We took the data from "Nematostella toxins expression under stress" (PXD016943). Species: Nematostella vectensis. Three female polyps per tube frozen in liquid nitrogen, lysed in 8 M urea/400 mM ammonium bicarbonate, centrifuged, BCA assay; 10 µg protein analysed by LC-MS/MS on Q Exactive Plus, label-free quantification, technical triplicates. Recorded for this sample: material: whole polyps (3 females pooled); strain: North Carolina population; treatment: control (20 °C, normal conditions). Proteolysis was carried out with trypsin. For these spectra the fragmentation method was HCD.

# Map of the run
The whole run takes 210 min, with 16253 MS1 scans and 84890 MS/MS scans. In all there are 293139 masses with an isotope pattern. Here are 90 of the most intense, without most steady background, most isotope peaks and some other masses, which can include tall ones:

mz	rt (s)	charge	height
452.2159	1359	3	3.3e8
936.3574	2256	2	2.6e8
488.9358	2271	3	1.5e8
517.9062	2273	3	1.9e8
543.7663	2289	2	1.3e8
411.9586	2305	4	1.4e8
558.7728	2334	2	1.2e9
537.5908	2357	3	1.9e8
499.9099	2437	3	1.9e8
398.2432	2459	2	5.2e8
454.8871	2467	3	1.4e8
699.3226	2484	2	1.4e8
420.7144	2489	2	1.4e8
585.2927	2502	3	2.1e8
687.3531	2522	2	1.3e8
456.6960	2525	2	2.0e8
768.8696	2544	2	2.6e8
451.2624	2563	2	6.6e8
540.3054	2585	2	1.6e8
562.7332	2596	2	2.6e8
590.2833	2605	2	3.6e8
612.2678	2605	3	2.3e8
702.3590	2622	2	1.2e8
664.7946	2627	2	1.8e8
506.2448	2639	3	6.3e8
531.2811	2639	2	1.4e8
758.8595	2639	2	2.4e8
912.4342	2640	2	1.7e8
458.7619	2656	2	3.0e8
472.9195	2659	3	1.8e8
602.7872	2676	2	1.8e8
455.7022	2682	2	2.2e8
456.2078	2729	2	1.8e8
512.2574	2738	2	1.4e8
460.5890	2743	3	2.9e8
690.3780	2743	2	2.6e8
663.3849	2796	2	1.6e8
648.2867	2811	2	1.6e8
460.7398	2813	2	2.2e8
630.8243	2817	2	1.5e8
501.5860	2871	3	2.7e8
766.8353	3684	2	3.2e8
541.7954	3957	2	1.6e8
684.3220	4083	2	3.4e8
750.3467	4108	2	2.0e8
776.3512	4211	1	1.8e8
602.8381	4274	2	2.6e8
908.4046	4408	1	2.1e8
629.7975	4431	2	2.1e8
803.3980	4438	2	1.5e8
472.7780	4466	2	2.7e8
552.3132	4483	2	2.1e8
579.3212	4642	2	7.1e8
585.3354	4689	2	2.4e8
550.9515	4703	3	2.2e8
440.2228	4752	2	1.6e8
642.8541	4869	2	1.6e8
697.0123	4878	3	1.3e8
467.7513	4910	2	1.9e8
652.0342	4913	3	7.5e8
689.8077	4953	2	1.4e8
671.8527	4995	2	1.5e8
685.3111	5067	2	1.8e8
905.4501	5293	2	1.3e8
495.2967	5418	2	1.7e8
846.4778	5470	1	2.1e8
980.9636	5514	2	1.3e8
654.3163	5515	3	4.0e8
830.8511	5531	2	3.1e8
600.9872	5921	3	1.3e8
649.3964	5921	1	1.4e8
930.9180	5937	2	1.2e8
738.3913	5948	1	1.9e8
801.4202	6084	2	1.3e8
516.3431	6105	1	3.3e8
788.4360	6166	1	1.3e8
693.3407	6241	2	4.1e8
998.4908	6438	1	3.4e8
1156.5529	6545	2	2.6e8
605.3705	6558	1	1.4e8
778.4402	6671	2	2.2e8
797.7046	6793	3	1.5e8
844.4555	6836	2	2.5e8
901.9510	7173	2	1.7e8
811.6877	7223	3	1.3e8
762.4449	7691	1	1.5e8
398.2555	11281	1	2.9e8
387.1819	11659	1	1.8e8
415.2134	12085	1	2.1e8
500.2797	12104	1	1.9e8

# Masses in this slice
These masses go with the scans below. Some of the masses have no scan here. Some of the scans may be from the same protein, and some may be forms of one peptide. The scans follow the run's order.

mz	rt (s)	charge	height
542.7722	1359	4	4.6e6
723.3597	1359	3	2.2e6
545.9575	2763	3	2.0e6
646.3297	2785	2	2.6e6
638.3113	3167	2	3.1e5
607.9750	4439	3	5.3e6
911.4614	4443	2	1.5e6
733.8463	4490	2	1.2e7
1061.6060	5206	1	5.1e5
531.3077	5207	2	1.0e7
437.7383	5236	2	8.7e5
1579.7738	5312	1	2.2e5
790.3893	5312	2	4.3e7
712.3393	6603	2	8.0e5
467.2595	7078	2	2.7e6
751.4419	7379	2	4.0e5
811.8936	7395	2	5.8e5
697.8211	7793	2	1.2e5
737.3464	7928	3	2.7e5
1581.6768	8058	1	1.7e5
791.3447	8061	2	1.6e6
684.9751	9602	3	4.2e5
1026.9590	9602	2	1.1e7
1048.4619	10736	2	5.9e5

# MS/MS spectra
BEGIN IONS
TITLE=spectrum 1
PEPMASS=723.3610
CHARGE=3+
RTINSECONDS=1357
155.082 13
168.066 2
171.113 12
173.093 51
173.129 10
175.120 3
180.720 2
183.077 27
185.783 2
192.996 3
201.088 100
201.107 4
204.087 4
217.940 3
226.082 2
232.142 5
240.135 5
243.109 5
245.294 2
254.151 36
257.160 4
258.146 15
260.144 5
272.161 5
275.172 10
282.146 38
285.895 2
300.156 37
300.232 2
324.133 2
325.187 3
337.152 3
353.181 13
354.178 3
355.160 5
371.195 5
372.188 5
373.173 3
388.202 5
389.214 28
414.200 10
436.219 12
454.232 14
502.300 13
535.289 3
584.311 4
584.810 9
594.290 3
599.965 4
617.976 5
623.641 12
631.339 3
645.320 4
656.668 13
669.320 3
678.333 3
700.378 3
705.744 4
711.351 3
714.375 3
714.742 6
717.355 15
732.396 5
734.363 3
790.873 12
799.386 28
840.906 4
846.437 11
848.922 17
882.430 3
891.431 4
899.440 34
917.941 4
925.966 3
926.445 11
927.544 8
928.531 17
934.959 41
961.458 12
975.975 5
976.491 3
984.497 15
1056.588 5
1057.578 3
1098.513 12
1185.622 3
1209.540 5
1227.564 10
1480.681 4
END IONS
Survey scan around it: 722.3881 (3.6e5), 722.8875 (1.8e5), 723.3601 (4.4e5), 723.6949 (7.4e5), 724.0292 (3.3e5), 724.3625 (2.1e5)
Peptide: EAVATVNQKEHDNTEINQK
ID confidence: 99%
Protein: Tropomyosin (NEMVEDRAFT_v1g109978, A7S9G3)
Ion assignments: 275.17: y(2) +QK | 389.21: y(3) +N | 502.30: y(4) +I | 631.34: y(5) +E | 732.40: y(6) +T | 846.44: y(7) +N | 961.46: y(8) +D | 1098.51: y(9) +H | 1227.56: y(10) +E | 678.33: y(11)^2 +K | 799.39: y(13)^2 +NQ | 848.92: y(14)^2 +V | 899.44: y(15)^2 +T | 934.96: y(16)^2 +A | 623.64: y(16)^3 | 984.50: y(17)^2 +V | 656.67: y(17)^3 | 201.09: b(2) +EA | 300.16: b(3) +V | 371.20: b(4) +A | 257.16: y(2)-H2O | 258.15: y(2)-NH3 | 372.19: y(3)-NH3 | 714.38: y(6)-H2O | 1209.54: y(10)-H2O | 669.32: y(11)-H2O^2 | 790.87: y(13)-NH3^2 | 925.97: y(16)-H2O^2 | 926.45: y(16)-NH3^2 | 975.98: y(17)-NH3^2 | 183.08: b(2)-H2O | 282.15: b(3)-H2O | 353.18: b(4)-H2O | 454.23: b(5)-H2O | 173.09: a(2) | 272.16: a(3) | 717.36: prec-H2O^3 | 171.11: int AV | 243.11: int NQ

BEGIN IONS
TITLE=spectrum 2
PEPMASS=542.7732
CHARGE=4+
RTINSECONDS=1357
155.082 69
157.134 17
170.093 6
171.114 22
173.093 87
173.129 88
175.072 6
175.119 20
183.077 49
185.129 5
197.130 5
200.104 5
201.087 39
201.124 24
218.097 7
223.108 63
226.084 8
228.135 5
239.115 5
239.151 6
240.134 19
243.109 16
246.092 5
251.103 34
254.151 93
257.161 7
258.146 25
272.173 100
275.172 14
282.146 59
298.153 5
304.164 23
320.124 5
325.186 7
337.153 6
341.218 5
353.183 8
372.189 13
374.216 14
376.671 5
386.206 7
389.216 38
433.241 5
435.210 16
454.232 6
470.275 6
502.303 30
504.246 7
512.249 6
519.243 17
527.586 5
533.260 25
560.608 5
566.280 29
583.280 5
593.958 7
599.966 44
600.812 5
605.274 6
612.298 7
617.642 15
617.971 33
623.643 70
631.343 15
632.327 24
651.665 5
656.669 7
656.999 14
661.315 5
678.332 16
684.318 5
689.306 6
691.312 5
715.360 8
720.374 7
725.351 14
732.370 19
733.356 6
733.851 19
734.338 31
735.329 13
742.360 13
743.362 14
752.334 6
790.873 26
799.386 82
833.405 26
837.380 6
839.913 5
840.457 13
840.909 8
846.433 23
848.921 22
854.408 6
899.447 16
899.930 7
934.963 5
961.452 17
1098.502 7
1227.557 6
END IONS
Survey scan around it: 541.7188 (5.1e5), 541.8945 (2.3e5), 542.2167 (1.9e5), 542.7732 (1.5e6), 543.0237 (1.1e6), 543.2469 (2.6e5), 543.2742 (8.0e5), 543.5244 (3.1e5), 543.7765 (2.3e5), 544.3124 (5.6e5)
The same neutral mass as scan 1, in a different charge state and at about the same time. Recurring here: that scan's y(10), y(11)^2, y(13)^2, y(14)^2, y(15)^2, y(16)^2, y(16)^3 and y(17)^3.
Peptide: EAVATVNQKEHDNTEINQK
ID confidence: 99%
Protein: Tropomyosin (NEMVEDRAFT_v1g109978, A7S9G3)
Ion assignments: 275.17: y(2) +QK | 389.22: y(3) +N | 502.30: y(4) +I | 631.34: y(5) +E | 846.43: y(7) +NT | 961.45: y(8) +D | 1098.50: y(9) +H | 1227.56: y(10) +E | 678.33: y(11)^2 +K | 742.36: y(12)^2 +Q | 799.39: y(13)^2 +N | 533.26: y(13)^3 | 848.92: y(14)^2 +V | 566.28: y(14)^3 | 899.45: y(15)^2 +T | 599.97: y(15)^3 | 934.96: y(16)^2 +A | 623.64: y(16)^3 | 656.67: y(17)^3 +V | 201.09: b(2) +EA | 593.96: b(16)^3 | 257.16: y(2)-H2O | 258.15: y(2)-NH3 | 372.19: y(3)-NH3 | 715.36: y(6)-NH3 | 605.27: y(10)-H2O^2 | 733.36: y(12)-H2O^2 | 733.85: y(12)-NH3^2 | 790.87: y(13)-NH3^2 | 839.91: y(14)-H2O^2 | 183.08: b(2)-H2O | 282.15: b(3)-H2O | 353.18: b(4)-H2O | 454.23: b(5)-H2O | 173.09: a(2) | 171.11: int AV | 173.13: int TV-CO | 201.12: int TV | 228.14: int IN | 243.11: int NQ | 386.21: int QKE | 470.28: int VNQK | 657.00: y(17)^3 iso1

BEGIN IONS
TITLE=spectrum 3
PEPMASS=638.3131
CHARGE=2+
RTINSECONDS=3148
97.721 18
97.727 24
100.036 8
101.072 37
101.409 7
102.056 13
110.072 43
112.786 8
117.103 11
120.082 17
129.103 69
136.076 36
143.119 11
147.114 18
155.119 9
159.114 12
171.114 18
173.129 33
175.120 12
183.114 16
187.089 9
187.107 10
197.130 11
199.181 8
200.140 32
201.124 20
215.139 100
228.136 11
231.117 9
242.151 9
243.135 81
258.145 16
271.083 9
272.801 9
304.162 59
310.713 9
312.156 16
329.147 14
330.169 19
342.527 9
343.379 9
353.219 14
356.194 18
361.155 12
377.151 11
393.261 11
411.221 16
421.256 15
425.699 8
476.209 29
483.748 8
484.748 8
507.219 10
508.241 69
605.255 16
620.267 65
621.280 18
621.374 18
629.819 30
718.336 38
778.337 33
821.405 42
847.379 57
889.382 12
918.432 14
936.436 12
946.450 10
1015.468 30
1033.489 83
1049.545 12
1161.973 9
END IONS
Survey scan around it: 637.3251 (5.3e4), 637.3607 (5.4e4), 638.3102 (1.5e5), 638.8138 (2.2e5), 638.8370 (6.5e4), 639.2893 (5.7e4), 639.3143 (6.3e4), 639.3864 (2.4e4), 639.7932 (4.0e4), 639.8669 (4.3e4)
Peptide: LESVELEGDER
ID confidence: 99%
Protein: Tropomyosin (NEMVEDRAFT_v1g109978, A7S9G3)
Ion assignments: 175.12: y(1) +R | 304.16: y(2) +E | 476.21: y(4) +GD | 605.26: y(5) +E | 718.34: y(6) +L | 847.38: y(7) +E | 946.45: y(8) +V | 1033.49: y(9) +S | 243.14: b(2) +LE | 330.17: b(3) +S | 1015.47: y(9)-H2O | 508.24: y(9)-H2O^2 | 312.16: b(3)-H2O | 411.22: b(4)-H2O | 215.14: a(2) | 102.06: E immonium

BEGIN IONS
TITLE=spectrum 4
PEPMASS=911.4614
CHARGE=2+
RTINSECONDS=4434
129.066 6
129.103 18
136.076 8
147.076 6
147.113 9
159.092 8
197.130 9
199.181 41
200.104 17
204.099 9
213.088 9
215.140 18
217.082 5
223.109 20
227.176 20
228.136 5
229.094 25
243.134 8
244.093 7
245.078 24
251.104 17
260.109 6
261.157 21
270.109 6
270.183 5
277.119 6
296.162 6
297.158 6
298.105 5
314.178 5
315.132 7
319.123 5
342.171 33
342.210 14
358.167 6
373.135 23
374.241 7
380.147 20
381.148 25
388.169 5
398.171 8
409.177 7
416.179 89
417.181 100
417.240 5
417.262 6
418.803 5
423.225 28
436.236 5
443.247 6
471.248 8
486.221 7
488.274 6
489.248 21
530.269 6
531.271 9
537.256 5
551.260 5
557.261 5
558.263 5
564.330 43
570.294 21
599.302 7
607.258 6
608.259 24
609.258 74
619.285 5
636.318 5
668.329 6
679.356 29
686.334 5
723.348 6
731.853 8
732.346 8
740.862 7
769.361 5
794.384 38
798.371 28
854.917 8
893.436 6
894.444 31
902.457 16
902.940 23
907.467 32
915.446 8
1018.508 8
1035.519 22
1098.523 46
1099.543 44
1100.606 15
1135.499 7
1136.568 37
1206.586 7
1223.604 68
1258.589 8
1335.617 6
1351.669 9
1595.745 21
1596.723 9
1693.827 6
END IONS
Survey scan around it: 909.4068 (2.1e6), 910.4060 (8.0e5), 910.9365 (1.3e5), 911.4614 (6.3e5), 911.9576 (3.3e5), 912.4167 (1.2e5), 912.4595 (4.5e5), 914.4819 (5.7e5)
Peptide: LLDEQSTQIDDFRNK
ID confidence: 99%
Protein: Tropomyosin (NEMVEDRAFT_v1g109978, A7S9G3)
Ion assignments: 147.11: y(1) +K | 261.16: y(2) +N | 417.26: y(3) +R | 564.33: y(4) +F | 679.36: y(5) +D | 794.38: y(6) +D | 907.47: y(7) +I | 1035.52: y(8) +Q | 1136.57: y(9) +T | 1223.60: y(10) +S | 1351.67: y(11) +Q | 740.86: y(12)^2 +E | 1595.75: y(13) +D | 798.37: y(13)^2 | 854.92: y(14)^2 +L | 227.18: b(2) +LL | 471.25: b(4) +DE | 599.30: b(5) +Q | 686.33: b(6) +S | 915.45: b(8) +TQ | 1258.59: b(11) +IDD | 129.10: y(1)-H2O | 1018.51: y(8)-NH3 | 1206.59: y(10)-NH3 | 731.85: y(12)-H2O^2 | 732.35: y(12)-NH3^2 | 668.33: b(6)-H2O | 199.18: a(2) | 902.46: prec-H2O^2 | 902.94: prec-NH3^2 | 373.14: int DEQ | 486.22: int LDEQ

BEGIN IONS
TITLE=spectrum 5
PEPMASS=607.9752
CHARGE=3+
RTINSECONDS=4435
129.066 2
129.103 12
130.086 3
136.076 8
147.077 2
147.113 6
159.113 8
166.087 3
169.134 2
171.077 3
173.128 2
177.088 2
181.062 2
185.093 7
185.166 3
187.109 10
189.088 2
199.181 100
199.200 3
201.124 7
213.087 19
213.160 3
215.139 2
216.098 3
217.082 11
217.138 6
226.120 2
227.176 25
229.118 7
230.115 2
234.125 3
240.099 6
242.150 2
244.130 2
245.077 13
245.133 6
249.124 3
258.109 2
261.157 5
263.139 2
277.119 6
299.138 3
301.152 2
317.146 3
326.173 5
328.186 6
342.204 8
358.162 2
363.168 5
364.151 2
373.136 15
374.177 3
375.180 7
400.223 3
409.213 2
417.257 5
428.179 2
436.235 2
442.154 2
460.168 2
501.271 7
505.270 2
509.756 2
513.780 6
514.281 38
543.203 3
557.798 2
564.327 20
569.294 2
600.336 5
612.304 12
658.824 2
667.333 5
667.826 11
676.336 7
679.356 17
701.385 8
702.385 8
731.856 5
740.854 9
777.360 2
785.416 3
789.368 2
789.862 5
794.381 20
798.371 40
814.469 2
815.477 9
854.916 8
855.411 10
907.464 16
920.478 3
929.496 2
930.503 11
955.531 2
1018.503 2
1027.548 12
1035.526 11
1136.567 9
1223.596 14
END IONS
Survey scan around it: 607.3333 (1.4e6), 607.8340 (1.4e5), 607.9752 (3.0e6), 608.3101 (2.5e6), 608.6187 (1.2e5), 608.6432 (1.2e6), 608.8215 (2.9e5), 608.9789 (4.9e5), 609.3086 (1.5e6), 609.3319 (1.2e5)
The same neutral mass as scan 4, in a different charge state and at about the same time. Recurring here: that scan's y(6), y(7), y(8), y(9), y(10), y(12)^2, y(13)^2 and y(14)^2.
Peptide: LLDEQSTQIDDFRNK
ID confidence: 99%
Protein: Tropomyosin (NEMVEDRAFT_v1g109978, A7S9G3)
Ion assignments: 147.11: y(1) +K | 261.16: y(2) +N | 417.26: y(3) +R | 564.33: y(4) +F | 679.36: y(5) +D | 794.38: y(6) +D | 907.46: y(7) +I | 1035.53: y(8) +Q | 1136.57: y(9) +T | 1223.60: y(10) +S | 612.30: y(10)^2 | 676.34: y(11)^2 +Q | 740.85: y(12)^2 +E | 798.37: y(13)^2 +D | 854.92: y(14)^2 +L | 227.18: b(2) +LL | 342.20: b(3) +D | 129.10: y(1)-H2O | 130.09: y(1)-NH3 | 244.13: y(2)-NH3 | 777.36: y(6)-NH3 | 1018.50: y(8)-NH3 | 509.76: y(8)-NH3^2 | 667.33: y(11)-H2O^2 | 667.83: y(11)-NH3^2 | 731.86: y(12)-H2O^2 | 789.37: y(13)-H2O^2 | 789.86: y(13)-NH3^2 | 199.18: a(2) | 171.08: int ST-H2O | 189.09: int ST | 201.12: int LD-CO | 216.10: int QS | 217.08: int DE-CO | 229.12: int LD | 230.12: int TQ | 240.10: int EQ-H2O | 242.15: int QI | 245.08: int DE | 258.11: int EQ | 299.14: int QST-H2O | 317.15: int QST | 358.16: int LDE | 373.14: int DEQ | 460.17: int DEQS | 855.41: y(14)^2 iso1

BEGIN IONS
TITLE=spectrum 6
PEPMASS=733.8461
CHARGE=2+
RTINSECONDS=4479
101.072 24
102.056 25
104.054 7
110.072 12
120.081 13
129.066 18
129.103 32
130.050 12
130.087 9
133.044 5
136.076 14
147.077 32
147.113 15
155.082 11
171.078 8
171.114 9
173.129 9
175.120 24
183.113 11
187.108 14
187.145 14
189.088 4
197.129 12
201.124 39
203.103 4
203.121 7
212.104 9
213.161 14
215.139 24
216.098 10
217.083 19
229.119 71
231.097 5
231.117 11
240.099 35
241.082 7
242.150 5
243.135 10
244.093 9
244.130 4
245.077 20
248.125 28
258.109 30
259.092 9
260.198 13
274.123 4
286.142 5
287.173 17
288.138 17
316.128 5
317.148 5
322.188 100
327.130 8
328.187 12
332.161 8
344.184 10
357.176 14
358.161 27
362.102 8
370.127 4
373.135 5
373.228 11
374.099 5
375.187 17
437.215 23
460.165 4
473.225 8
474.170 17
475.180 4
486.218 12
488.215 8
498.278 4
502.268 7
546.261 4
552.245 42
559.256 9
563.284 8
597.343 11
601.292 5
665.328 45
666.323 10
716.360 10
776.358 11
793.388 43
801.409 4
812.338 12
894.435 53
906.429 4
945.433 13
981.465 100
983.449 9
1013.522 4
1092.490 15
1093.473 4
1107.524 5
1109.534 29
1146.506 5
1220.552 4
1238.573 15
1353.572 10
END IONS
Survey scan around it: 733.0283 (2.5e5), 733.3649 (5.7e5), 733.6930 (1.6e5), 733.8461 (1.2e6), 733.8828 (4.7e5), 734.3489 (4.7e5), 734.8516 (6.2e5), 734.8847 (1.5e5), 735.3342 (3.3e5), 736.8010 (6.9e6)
Peptide: LDEQSTQIDDFR
ID confidence: 99%
Protein: Tropomyosin (NEMVEDRAFT_v1g109978, A7S9G3)
Ion assignments: 175.12: y(1) +R | 322.19: y(2) +F | 437.22: y(3) +D | 552.25: y(4) +D | 665.33: y(5) +I | 793.39: y(6) +Q | 894.44: y(7) +T | 981.47: y(8) +S | 1109.53: y(9) +Q | 1238.57: y(10) +E | 229.12: b(2) +LD | 358.16: b(3) +E | 486.22: b(4) +Q | 776.36: y(6)-NH3 | 1092.49: y(9)-NH3 | 546.26: y(9)-H2O^2 | 1220.55: y(10)-H2O | 201.12: a(2) | 171.08: int ST-H2O | 189.09: int ST | 216.10: int QS | 217.08: int DE-CO | 240.10: int EQ-H2O | 242.15: int QI | 245.08: int DE | 258.11: int EQ | 317.15: int QST | 357.18: int QID | 373.14: int DEQ | 460.17: int DEQS | 101.07: Q immonium | 102.06: E immonium | 120.08: F immonium

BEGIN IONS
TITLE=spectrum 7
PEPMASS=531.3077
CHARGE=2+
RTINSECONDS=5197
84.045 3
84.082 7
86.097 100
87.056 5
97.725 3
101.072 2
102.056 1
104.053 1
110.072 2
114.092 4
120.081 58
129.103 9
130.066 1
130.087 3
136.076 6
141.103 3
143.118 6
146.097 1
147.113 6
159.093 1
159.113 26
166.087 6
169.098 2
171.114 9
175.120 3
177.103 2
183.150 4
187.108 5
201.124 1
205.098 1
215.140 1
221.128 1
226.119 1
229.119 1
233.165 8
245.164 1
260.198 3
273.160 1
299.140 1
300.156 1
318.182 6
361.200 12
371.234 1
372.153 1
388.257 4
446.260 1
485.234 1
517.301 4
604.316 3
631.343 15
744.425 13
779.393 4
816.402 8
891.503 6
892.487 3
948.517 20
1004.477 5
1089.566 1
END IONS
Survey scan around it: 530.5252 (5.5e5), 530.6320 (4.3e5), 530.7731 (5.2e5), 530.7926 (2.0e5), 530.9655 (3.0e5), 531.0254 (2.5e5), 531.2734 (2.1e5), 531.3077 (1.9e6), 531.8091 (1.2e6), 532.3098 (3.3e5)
Peptide: IGFLNEQLK
ID confidence: 99%
Protein: Tropomyosin (NEMVEDRAFT_v1g109978, A7S9G3)
Ion assignments: 147.11: y(1) +K | 260.20: y(2) +L | 388.26: y(3) +Q | 517.30: y(4) +E | 631.34: y(5) +N | 744.43: y(6) +L | 891.50: y(7) +F | 948.52: y(8) +G | 171.11: b(2) +IG | 318.18: b(3) +F | 129.10: y(1)-H2O | 130.09: y(1)-NH3 | 371.23: y(3)-NH3 | 143.12: a(2) | 177.10: int GF-CO | 205.10: int GF | 372.15: int NEQ | 485.23: int LNEQ | 84.05: E-H2O immonium | 84.08: K-NH3 immonium | 86.10: L/I immonium | 87.06: N immonium | 101.07: Q immonium | 102.06: E immonium | 120.08: F immonium

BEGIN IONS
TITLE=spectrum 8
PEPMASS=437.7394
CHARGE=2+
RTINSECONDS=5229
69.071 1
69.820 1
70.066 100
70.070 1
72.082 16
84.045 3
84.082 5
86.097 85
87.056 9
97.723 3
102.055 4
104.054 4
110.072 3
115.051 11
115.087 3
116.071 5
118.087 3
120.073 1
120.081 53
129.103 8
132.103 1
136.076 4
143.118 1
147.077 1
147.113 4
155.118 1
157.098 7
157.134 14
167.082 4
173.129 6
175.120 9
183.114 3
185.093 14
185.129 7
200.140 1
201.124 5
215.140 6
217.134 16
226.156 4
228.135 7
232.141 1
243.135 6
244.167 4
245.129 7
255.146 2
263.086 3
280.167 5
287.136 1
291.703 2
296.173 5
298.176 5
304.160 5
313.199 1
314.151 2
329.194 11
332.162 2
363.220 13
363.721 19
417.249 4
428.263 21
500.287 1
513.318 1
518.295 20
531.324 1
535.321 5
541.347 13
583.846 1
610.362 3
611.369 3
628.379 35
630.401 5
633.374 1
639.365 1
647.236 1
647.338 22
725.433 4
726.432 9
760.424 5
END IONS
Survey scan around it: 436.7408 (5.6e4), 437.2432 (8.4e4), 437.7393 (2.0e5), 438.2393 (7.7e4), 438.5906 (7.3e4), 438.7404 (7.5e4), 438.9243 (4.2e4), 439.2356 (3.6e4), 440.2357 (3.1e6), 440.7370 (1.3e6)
Peptide: (carb)-ALETIER
ID confidence: 90%
Protein: Tropomyosin (NEMVEDRAFT_v1g109978, A7S9G3)
Ion assignments: 175.12: y(1) +R | 304.16: y(2) +E | 417.25: y(3) +I | 518.30: y(4) +T | 647.34: y(5) +E | 760.42: y(6) +L | 115.05: b(1) +(carb)-A | 228.14: b(2) +L | 287.14: y(2)-NH3 | 500.29: y(4)-H2O | 87.06: a(1) | 200.14: a(2) | 84.05: E-H2O immonium | 86.10: L/I immonium | 102.06: E immonium

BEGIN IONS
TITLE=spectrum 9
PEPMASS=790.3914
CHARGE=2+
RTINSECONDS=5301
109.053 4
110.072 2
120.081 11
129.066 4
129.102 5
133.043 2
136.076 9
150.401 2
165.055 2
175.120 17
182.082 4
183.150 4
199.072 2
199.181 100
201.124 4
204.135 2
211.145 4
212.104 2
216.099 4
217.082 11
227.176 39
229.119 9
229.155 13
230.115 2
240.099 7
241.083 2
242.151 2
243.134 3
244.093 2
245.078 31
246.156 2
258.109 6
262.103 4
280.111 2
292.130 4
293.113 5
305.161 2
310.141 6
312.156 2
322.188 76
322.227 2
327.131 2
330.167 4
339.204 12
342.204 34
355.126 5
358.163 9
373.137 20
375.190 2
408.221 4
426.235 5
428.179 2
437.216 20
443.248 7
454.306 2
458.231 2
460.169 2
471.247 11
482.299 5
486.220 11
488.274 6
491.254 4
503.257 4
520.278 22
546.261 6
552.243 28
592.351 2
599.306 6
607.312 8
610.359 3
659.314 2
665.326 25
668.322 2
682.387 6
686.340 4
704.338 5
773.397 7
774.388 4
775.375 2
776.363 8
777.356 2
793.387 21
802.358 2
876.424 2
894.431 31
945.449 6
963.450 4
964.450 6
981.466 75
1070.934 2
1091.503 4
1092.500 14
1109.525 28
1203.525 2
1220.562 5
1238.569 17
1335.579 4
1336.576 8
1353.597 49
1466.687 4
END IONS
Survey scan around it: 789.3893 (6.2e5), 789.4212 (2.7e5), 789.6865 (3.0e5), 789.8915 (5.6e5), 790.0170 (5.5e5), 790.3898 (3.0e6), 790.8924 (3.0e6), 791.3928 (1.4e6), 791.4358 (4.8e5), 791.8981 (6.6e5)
Relative to scan 6, this peptide measures about 113.09 Da heavier. Shared peaks include scan 6's y(3), y(4), y(5), y(6), y(7), y(8), y(9) and y(10). Shifted by that mass: scan 6's b(2) to 342.20 (b(3) here), b(3) to 471.25 (b(4) here), b(4) to 599.31 (b(5) here).
Peptide: LLDEQSTQIDDFR
ID confidence: 99%
Protein: Tropomyosin (NEMVEDRAFT_v1g109978, A7S9G3)
Ion assignments: 175.12: y(1) +R | 322.19: y(2) +F | 437.22: y(3) +D | 552.24: y(4) +D | 665.33: y(5) +I | 793.39: y(6) +Q | 894.43: y(7) +T | 981.47: y(8) +S | 1109.53: y(9) +Q | 1238.57: y(10) +E | 1353.60: y(11) +D | 1466.69: y(12) +L | 227.18: b(2) +LL | 342.20: b(3) +D | 471.25: b(4) +E | 599.31: b(5) +Q | 686.34: b(6) +S | 305.16: y(2)-NH3 | 775.38: y(6)-H2O | 776.36: y(6)-NH3 | 876.42: y(7)-H2O | 963.45: y(8)-H2O | 1092.50: y(9)-NH3 | 546.26: y(9)-H2O^2 | 1220.56: y(10)-H2O | 1335.58: y(11)-H2O | 1336.58: y(11)-NH3 | 668.32: b(6)-H2O | 199.18: a(2) | 443.25: a(4) | 201.12: int LD-CO | 212.10: int TQ-H2O | 216.10: int QS | 217.08: int DE-CO | 229.12: int LD | 230.12: int TQ | 240.10: int EQ-H2O | 242.15: int QI | 245.08: int DE | 258.11: int EQ | 355.13: int DEQ-H2O | 358.16: int LDE | 373.14: int DEQ | 460.17: int DEQS | 486.22: int LDEQ | 120.08: F immonium

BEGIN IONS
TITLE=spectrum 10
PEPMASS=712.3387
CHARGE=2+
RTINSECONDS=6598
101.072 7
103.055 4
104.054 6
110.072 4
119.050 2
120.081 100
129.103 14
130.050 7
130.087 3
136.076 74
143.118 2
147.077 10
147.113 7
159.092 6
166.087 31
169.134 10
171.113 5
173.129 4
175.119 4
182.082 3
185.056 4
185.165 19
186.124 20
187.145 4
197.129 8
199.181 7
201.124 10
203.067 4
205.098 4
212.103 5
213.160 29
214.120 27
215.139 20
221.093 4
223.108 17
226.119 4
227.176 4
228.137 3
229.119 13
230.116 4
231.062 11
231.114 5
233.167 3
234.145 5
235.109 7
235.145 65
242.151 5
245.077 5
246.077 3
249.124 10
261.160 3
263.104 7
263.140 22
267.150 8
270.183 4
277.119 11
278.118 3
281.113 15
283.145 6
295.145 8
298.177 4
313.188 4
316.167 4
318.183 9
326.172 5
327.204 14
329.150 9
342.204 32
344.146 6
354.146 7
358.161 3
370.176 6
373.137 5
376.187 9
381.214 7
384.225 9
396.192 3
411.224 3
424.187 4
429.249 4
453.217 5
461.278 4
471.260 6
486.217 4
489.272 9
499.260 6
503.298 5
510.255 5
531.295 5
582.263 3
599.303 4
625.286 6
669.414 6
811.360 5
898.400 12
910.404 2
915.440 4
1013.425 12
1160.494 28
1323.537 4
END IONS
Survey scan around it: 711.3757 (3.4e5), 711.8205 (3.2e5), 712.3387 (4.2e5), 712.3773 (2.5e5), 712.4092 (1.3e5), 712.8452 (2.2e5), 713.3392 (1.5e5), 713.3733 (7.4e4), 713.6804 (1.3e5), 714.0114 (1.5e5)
Compared with scan 9, this peptide measures about 156.11 Da lighter. Recurring here: scan 9's b(2), b(3) and b(5). Moved by the same mass: that scan's y(2) to 166.09 (y(1) here), y(3) to 281.11 (y(2) here).
Peptide: LLDEQSTQIDDF
ID confidence: 75%
Protein: Tropomyosin (NEMVEDRAFT_v1g109978, A7S9G3), if the peptide is right
Ion assignments: 166.09: y(1) +F | 281.11: y(2) +D | 227.18: b(2) +LL | 342.20: b(3) +D | 599.30: b(5) +EQ | 915.44: b(8) +STQ | 263.10: y(2)-H2O | 898.40: b(8)-NH3 | 199.18: a(2) | 344.15: int IDD | 358.16: int LDE | 373.14: int DEQ | 486.22: int LDEQ | 101.07: Q immonium | 120.08: F immonium

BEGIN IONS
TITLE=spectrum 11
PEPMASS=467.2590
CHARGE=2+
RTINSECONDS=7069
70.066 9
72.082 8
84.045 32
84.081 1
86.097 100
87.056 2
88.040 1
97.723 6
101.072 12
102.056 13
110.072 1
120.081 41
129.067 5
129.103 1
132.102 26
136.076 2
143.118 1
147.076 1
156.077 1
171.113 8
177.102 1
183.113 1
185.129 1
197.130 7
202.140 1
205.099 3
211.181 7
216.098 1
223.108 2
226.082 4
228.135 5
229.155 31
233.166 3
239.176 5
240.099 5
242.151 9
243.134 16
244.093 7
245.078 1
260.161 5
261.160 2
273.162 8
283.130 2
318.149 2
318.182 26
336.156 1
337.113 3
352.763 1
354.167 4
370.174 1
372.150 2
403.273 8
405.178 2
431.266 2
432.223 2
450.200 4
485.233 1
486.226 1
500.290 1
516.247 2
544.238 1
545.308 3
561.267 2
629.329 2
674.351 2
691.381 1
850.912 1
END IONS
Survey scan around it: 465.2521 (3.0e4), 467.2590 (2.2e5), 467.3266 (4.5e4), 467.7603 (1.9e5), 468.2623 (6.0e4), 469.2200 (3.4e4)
Relative to scan 7, the neutral mass is about 128.10 Da lighter. Recurring here: scan 7's b(2) and b(3). Shifted by that mass: that scan's y(2) to 132.10 (y(1) here), y(3) to 260.16 (y(2) here).
Peptide: IGFLNEQL
ID confidence: 99%
Protein: Tropomyosin (NEMVEDRAFT_v1g109978, A7S9G3)
Ion assignments: 132.10: y(1) +L | 260.16: y(2) +Q | 171.11: b(2) +IG | 318.18: b(3) +F | 431.27: b(4) +L | 545.31: b(5) +N | 674.35: b(6) +E | 242.15: y(2)-H2O | 243.13: y(2)-NH3 | 485.23: y(4)-H2O | 486.23: y(4)-NH3 | 143.12: a(2) | 403.27: a(4) | 177.10: int GF-CO | 205.10: int GF | 216.10: int NE-CO | 226.08: int NE-H2O | 228.14: int LN | 233.17: int FL-CO | 244.09: int NE | 261.16: int FL | 372.15: int NEQ | 432.22: int GFLN | 84.05: E-H2O immonium | 86.10: L/I immonium | 87.06: N immonium | 101.07: Q immonium | 102.06: E immonium | 120.08: F immonium

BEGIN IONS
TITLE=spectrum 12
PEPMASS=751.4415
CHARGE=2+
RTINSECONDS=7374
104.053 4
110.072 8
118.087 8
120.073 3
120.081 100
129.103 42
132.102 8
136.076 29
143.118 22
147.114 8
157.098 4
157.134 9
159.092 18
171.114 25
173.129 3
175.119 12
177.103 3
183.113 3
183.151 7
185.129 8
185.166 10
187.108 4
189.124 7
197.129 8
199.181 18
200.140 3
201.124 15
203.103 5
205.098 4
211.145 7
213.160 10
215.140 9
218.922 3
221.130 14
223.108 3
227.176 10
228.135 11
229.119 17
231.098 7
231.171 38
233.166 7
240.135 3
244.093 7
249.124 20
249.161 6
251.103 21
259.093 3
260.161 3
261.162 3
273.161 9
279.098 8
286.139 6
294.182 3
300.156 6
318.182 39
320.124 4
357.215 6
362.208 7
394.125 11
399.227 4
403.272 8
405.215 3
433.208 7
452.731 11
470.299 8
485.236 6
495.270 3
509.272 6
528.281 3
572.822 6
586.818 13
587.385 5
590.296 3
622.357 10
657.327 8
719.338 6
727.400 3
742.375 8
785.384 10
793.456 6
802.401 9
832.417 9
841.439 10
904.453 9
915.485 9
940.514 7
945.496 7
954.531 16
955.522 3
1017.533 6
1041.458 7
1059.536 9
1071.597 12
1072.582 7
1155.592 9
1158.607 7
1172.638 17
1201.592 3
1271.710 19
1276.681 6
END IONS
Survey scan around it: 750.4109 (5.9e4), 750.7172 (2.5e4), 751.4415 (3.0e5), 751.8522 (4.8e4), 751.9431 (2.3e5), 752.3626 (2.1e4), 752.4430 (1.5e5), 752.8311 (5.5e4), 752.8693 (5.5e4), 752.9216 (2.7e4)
Compared with scan 7, the neutral mass is about 440.27 Da heavier. Recurring here: scan 7's b(2) and b(3). Shifted by that mass: that scan's y(1) to 587.39 (y(5) here), y(5) to 1071.60 (y(9) here).
Peptide: IGFLNEQLKEVLV
ID confidence: 99%
Protein: Tropomyosin (NEMVEDRAFT_v1g109978, A7S9G3)
Ion assignments: 118.09: y(1) +V | 231.17: y(2) +L | 587.39: y(5) +KEV | 1071.60: y(9) | 171.11: b(2) +IG | 318.18: b(3) +F | 802.40: b(7) | 915.49: b(8) +L | 1172.64: b(10) +KE | 586.82: b(10)^2 | 1271.71: b(11) +V | 213.16: y(2)-H2O | 528.28: b(5)-NH3 | 657.33: b(6)-NH3 | 785.38: b(7)-NH3 | 1155.59: b(10)-NH3 | 143.12: a(2) | 357.22: int KEV | 470.30: int LKEV | 485.24: int LNEQ | 120.08: F immonium

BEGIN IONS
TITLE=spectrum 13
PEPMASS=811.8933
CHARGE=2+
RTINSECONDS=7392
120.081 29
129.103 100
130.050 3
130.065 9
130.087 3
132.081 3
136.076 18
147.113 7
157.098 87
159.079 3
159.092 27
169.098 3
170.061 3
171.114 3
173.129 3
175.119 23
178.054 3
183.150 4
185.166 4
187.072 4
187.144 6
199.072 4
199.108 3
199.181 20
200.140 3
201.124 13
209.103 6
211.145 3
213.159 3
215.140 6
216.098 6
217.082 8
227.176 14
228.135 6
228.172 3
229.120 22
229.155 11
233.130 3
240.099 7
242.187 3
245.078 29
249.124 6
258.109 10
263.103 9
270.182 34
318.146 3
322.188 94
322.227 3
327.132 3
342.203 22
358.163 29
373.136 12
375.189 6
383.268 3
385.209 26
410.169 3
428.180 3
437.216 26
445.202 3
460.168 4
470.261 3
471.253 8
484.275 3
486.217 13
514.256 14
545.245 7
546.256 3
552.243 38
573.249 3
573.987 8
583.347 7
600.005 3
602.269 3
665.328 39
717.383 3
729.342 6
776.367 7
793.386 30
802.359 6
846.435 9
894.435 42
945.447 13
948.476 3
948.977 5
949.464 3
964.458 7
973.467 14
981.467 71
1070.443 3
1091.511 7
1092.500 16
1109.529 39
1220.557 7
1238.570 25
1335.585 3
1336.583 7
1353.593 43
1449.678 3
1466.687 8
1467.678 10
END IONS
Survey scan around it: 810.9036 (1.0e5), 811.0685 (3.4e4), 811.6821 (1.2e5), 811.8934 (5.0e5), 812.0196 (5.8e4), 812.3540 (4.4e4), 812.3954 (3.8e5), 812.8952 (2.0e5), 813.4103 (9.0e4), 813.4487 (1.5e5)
Against scan 9, the neutral mass is about 43.00 Da heavier. The peaks in common include that scan's y(5), y(6), y(7), y(8), y(9), y(10), y(11) and y(12). Moved by the same mass: that scan's b(2) to 270.18, b(3) to 385.21, b(4) to 514.26, b(6) to 729.34.
Peptide: (carb)-LLDEQSTQIDDFR
ID confidence: 90%
Protein: Tropomyosin (NEMVEDRAFT_v1g109978, A7S9G3)
Ion assignments: 175.12: y(1) +R | 322.19: y(2) +F | 437.22: y(3) +D | 552.24: y(4) +D | 665.33: y(5) +I | 793.39: y(6) +Q | 894.44: y(7) +T | 981.47: y(8) +S | 1109.53: y(9) +Q | 1238.57: y(10) +E | 1353.59: y(11) +D | 1466.69: y(12) +L | 157.10: b(1) +(carb)-L | 270.18: b(2) +L | 385.21: b(3) +D | 514.26: b(4) +E | 729.34: b(6) +QS | 776.37: y(6)-NH3 | 1091.51: y(9)-H2O | 1092.50: y(9)-NH3 | 1220.56: y(10)-H2O | 1335.59: y(11)-H2O | 129.10: a(1) | 242.19: a(2) | 201.12: int LD-CO | 216.10: int QS | 217.08: int DE-CO | 229.12: int LD | 240.10: int EQ-H2O | 245.08: int DE | 258.11: int EQ | 263.10: int DF | 358.16: int LDE | 373.14: int DEQ | 460.17: int DEQS | 120.08: F immonium | 1467.68: y(12) iso1

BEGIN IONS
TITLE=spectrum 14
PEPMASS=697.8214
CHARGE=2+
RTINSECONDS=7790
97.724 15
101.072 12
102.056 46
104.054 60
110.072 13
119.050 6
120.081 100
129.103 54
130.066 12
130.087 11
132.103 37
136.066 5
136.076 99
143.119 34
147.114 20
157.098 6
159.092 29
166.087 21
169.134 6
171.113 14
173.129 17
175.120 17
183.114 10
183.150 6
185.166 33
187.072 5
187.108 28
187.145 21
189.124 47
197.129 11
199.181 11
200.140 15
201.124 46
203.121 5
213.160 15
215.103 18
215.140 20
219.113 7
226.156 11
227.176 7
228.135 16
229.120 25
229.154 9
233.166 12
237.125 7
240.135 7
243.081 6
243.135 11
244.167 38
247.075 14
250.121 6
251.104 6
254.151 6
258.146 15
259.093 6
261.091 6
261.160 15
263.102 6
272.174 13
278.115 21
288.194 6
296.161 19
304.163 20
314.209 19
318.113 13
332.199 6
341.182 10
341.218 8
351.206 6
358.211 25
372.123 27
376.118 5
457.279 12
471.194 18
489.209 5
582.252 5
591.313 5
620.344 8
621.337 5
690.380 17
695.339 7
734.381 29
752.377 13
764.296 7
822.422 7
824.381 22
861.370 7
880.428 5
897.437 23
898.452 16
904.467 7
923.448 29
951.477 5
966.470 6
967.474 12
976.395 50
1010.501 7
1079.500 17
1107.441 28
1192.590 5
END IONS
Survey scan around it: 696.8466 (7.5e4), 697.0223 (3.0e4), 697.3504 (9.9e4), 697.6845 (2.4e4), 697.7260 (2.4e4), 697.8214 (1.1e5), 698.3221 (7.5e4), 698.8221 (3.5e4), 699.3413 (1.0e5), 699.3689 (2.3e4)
Peptide: DVEKEMEDMVGL
ID confidence: 75%
Protein: Tropomyosin (NEMVEDRAFT_v1g109978, A7S9G3), if the peptide is right
Ion assignments: 132.10: y(1) +L | 189.12: y(2) +G | 288.19: y(3) +V | 215.10: b(2) +DV | 861.37: b(7) | 976.40: b(8) +D | 1107.44: b(9) +M | 171.11: y(2)-H2O | 582.25: y(10)-NH3^2 | 187.11: a(2) | 102.06: E immonium | 104.05: M immonium

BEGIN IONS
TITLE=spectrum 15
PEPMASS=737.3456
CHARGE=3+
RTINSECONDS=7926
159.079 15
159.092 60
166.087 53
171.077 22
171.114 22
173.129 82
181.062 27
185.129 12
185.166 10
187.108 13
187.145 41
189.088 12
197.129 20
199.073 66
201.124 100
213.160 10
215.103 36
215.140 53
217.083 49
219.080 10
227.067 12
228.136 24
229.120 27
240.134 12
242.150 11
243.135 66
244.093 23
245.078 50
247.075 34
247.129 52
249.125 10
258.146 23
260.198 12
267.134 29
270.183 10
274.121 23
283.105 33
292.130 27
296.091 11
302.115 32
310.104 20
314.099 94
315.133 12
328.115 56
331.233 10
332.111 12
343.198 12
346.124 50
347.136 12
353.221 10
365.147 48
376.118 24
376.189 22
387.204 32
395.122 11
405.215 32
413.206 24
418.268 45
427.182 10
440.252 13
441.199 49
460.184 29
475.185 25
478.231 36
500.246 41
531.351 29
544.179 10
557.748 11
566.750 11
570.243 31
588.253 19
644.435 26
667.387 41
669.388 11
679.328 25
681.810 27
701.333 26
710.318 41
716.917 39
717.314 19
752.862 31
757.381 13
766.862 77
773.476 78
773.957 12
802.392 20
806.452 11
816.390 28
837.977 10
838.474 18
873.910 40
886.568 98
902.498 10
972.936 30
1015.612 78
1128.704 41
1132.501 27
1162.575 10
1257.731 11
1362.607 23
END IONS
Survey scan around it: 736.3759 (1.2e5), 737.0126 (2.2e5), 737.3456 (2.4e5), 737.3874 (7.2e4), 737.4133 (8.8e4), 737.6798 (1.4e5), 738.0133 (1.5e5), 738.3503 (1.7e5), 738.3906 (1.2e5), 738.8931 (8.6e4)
Peptide: RDVEKEMEDMVGLVDESID isolated at M+1
ID confidence: 90%
Protein: Tropomyosin (NEMVEDRAFT_v1g109978, A7S9G3)
Ion assignments: 247.13: y(2) +ID | 500.25: b(4) | 757.38: b(6) +KE | 1132.50: b(9) +MED | 566.75: b(9)^2 | 1362.61: b(11) +MV | 681.81: b(11)^2 | 710.32: b(12)^2 +G | 766.86: b(13)^2 +L | 816.39: b(14)^2 +V | 873.91: b(15)^2 +D | 229.12: y(2)-H2O | 557.75: b(9)-H2O^2 | 972.94: b(17)-H2O^2

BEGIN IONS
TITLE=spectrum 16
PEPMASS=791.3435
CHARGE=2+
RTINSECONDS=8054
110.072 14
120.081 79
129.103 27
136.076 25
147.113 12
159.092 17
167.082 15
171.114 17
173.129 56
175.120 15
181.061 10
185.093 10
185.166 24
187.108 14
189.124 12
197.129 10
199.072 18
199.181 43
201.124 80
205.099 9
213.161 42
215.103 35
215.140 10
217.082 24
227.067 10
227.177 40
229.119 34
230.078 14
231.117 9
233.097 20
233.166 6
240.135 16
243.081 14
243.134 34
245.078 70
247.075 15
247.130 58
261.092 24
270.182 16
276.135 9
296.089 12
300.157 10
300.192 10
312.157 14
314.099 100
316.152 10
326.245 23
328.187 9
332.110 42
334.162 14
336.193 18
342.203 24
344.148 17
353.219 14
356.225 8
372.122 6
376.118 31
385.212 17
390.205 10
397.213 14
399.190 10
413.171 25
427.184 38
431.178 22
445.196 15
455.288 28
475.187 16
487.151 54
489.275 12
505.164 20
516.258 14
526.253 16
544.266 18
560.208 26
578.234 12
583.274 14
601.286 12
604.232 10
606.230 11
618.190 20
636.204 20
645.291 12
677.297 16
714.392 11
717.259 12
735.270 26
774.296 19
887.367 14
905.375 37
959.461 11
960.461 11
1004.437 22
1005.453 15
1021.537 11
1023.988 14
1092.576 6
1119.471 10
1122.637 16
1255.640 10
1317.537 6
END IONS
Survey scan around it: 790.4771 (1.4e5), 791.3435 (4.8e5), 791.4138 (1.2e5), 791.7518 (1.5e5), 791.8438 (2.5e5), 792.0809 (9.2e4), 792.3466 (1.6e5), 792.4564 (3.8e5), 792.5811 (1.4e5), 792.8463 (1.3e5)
Peptide: EMEDMVGLVDESID
ID confidence: 99%
Protein: Tropomyosin (NEMVEDRAFT_v1g109978, A7S9G3)
Ion assignments: 247.13: y(2) +ID | 334.16: y(3) +S | 578.23: y(5) +DE | 677.30: y(6) +V | 261.09: b(2) +EM | 505.16: b(4) +ED | 636.20: b(5) +M | 735.27: b(6) +V | 905.38: b(8) +GL | 1004.44: b(9) +V | 1119.47: b(10) +D | 229.12: y(2)-H2O | 316.15: y(3)-H2O | 445.20: y(4)-H2O | 243.08: b(2)-H2O | 372.12: b(3)-H2O | 487.15: b(4)-H2O | 618.19: b(5)-H2O | 717.26: b(6)-H2O | 887.37: b(8)-H2O | 1317.54: b(12)-H2O | 233.10: a(2) | 270.18: int VGL | 314.10: int DES-H2O | 328.19: int LVD | 332.11: int DES | 344.15: int VDE | 376.12: int MED | 385.21: int GLVD | 431.18: int VDES | 475.19: int EDMV

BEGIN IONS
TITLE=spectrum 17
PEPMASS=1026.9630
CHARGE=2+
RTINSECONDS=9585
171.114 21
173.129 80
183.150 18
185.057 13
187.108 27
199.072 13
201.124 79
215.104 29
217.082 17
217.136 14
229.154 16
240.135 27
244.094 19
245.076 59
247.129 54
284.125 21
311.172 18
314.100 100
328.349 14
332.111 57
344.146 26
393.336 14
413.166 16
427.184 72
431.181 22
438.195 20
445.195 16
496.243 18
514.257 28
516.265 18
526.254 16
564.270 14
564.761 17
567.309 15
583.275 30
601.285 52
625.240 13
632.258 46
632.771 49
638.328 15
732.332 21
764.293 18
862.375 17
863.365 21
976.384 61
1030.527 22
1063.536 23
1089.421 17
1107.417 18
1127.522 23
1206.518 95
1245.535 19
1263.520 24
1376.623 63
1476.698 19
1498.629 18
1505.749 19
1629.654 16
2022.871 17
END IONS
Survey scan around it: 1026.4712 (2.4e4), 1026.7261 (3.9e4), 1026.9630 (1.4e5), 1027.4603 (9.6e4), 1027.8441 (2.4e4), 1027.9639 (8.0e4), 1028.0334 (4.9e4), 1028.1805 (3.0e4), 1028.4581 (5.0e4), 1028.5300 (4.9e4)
Against scan 16, this peptide measures about 471.24 Da heavier. The peaks in common include scan 16's y(2). Moved by the same mass: that scan's b(2) to 732.33 (b(6) here), b(4) to 976.38 (b(8) here), b(6) to 1206.52 (b(10) here), b(8) to 1376.62 (b(12) here).
Peptide: DVEKEMEDMVGLVDESID
ID confidence: 99%
Protein: Tropomyosin (NEMVEDRAFT_v1g109978, A7S9G3)
Ion assignments: 247.13: y(2) +ID | 215.10: b(2) +DV | 344.15: b(3) +E | 601.29: b(5) +KE | 732.33: b(6) +M | 976.38: b(8) +ED | 1107.42: b(9) +M | 1206.52: b(10) +V | 1263.52: b(11) +G | 632.26: b(11)^2 | 1376.62: b(12) +L | 445.20: y(4)-H2O | 583.28: b(5)-H2O | 1089.42: b(9)-H2O | 1245.54: b(11)-H2O | 187.11: a(2) | 314.10: int DES-H2O | 332.11: int DES | 431.18: int VDES

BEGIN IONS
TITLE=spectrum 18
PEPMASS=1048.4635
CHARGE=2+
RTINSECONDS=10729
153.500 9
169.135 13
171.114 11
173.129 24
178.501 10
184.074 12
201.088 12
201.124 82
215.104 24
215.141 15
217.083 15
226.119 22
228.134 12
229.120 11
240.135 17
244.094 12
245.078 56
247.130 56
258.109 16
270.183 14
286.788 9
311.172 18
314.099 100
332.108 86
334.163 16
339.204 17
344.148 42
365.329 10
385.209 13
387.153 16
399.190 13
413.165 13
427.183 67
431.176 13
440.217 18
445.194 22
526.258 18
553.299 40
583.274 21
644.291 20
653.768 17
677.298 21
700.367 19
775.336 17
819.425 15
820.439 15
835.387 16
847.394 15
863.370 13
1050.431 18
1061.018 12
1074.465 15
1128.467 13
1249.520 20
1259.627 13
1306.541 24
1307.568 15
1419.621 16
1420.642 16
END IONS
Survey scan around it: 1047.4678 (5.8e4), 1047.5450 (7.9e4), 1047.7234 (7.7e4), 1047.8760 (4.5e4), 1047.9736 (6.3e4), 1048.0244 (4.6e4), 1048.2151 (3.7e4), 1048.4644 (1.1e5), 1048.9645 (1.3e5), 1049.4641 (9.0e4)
Against scan 17, the neutral mass is about 43.00 Da heavier. Recurring here: scan 17's y(2). Moved by the same mass: that scan's b(2) to 258.11, b(3) to 387.15, b(5) to 644.29, b(6) to 775.34, b(10) to 1249.52.
Peptide: (carb)-DVEKEMEDMVGLVDESID
ID confidence: 70%
Protein: Tropomyosin (NEMVEDRAFT_v1g109978, A7S9G3), if the peptide is right
Ion assignments: 247.13: y(2) +ID | 334.16: y(3) +S | 677.30: y(6) +VDE | 847.39: y(8) +GL | 258.11: b(2) +(carb)-DV | 387.15: b(3) +E | 644.29: b(5) +KE | 775.34: b(6) +M | 1249.52: b(10) | 1306.54: b(11) +G | 653.77: b(11)^2 | 1419.62: b(12) +L | 229.12: y(2)-H2O | 445.19: y(4)-H2O | 270.18: int VGL | 314.10: int DES-H2O | 332.11: int DES | 344.15: int VDE | 385.21: int GLVD | 431.18: int VDES

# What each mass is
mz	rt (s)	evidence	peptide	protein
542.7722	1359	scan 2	EAVATVNQKEHDNTEINQK	Tropomyosin (A7S9G3)
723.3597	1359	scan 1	EAVATVNQKEHDNTEINQK	Tropomyosin (A7S9G3)
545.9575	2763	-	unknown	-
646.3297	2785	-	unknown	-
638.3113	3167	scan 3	LESVELEGDER	Tropomyosin (A7S9G3)
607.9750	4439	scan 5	LLDEQSTQIDDFRNK	Tropomyosin (A7S9G3)
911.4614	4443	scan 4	LLDEQSTQIDDFRNK	Tropomyosin (A7S9G3)
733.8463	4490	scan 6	LDEQSTQIDDFR	Tropomyosin (A7S9G3)
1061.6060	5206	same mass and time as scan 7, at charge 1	IGFLNEQLK	Tropomyosin (A7S9G3)
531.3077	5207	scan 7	IGFLNEQLK	Tropomyosin (A7S9G3)
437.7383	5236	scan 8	(carb)-ALETIER	Tropomyosin (A7S9G3)
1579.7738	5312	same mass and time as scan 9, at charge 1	LLDEQSTQIDDFR	Tropomyosin (A7S9G3)
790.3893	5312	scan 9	LLDEQSTQIDDFR	Tropomyosin (A7S9G3)
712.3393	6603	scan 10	LLDEQSTQIDDF (uncertain)	Tropomyosin (A7S9G3), if the peptide is right
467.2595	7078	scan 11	IGFLNEQL	Tropomyosin (A7S9G3)
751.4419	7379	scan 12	IGFLNEQLKEVLV	Tropomyosin (A7S9G3)
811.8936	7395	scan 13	(carb)-LLDEQSTQIDDFR	Tropomyosin (A7S9G3)
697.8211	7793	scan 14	DVEKEMEDMVGL (uncertain)	Tropomyosin (A7S9G3), if the peptide is right
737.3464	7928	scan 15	RDVEKEMEDMVGLVDESID isolated at M+1	Tropomyosin (A7S9G3)
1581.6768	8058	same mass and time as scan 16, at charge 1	EMEDMVGLVDESID	Tropomyosin (A7S9G3)
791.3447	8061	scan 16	EMEDMVGLVDESID	Tropomyosin (A7S9G3)
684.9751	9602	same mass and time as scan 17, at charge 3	DVEKEMEDMVGLVDESID	Tropomyosin (A7S9G3)
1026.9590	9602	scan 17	DVEKEMEDMVGLVDESID	Tropomyosin (A7S9G3)
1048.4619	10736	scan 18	(carb)-DVEKEMEDMVGLVDESID (uncertain)	Tropomyosin (A7S9G3), if the peptide is right

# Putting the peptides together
- Scans 1, 2, 3, 4, 5, 6, 7, 8, 9, 11, 12, 13, 15, 16 and 17: 12 peptides of Tropomyosin (NEMVEDRAFT_v1g109978, A7S9G3). These scans cover residues 88-98, 108-126, 144-150, 183-195, 210-224 and 226-244 of its 244 residues. Scans 10, 14 and 18 may belong here too.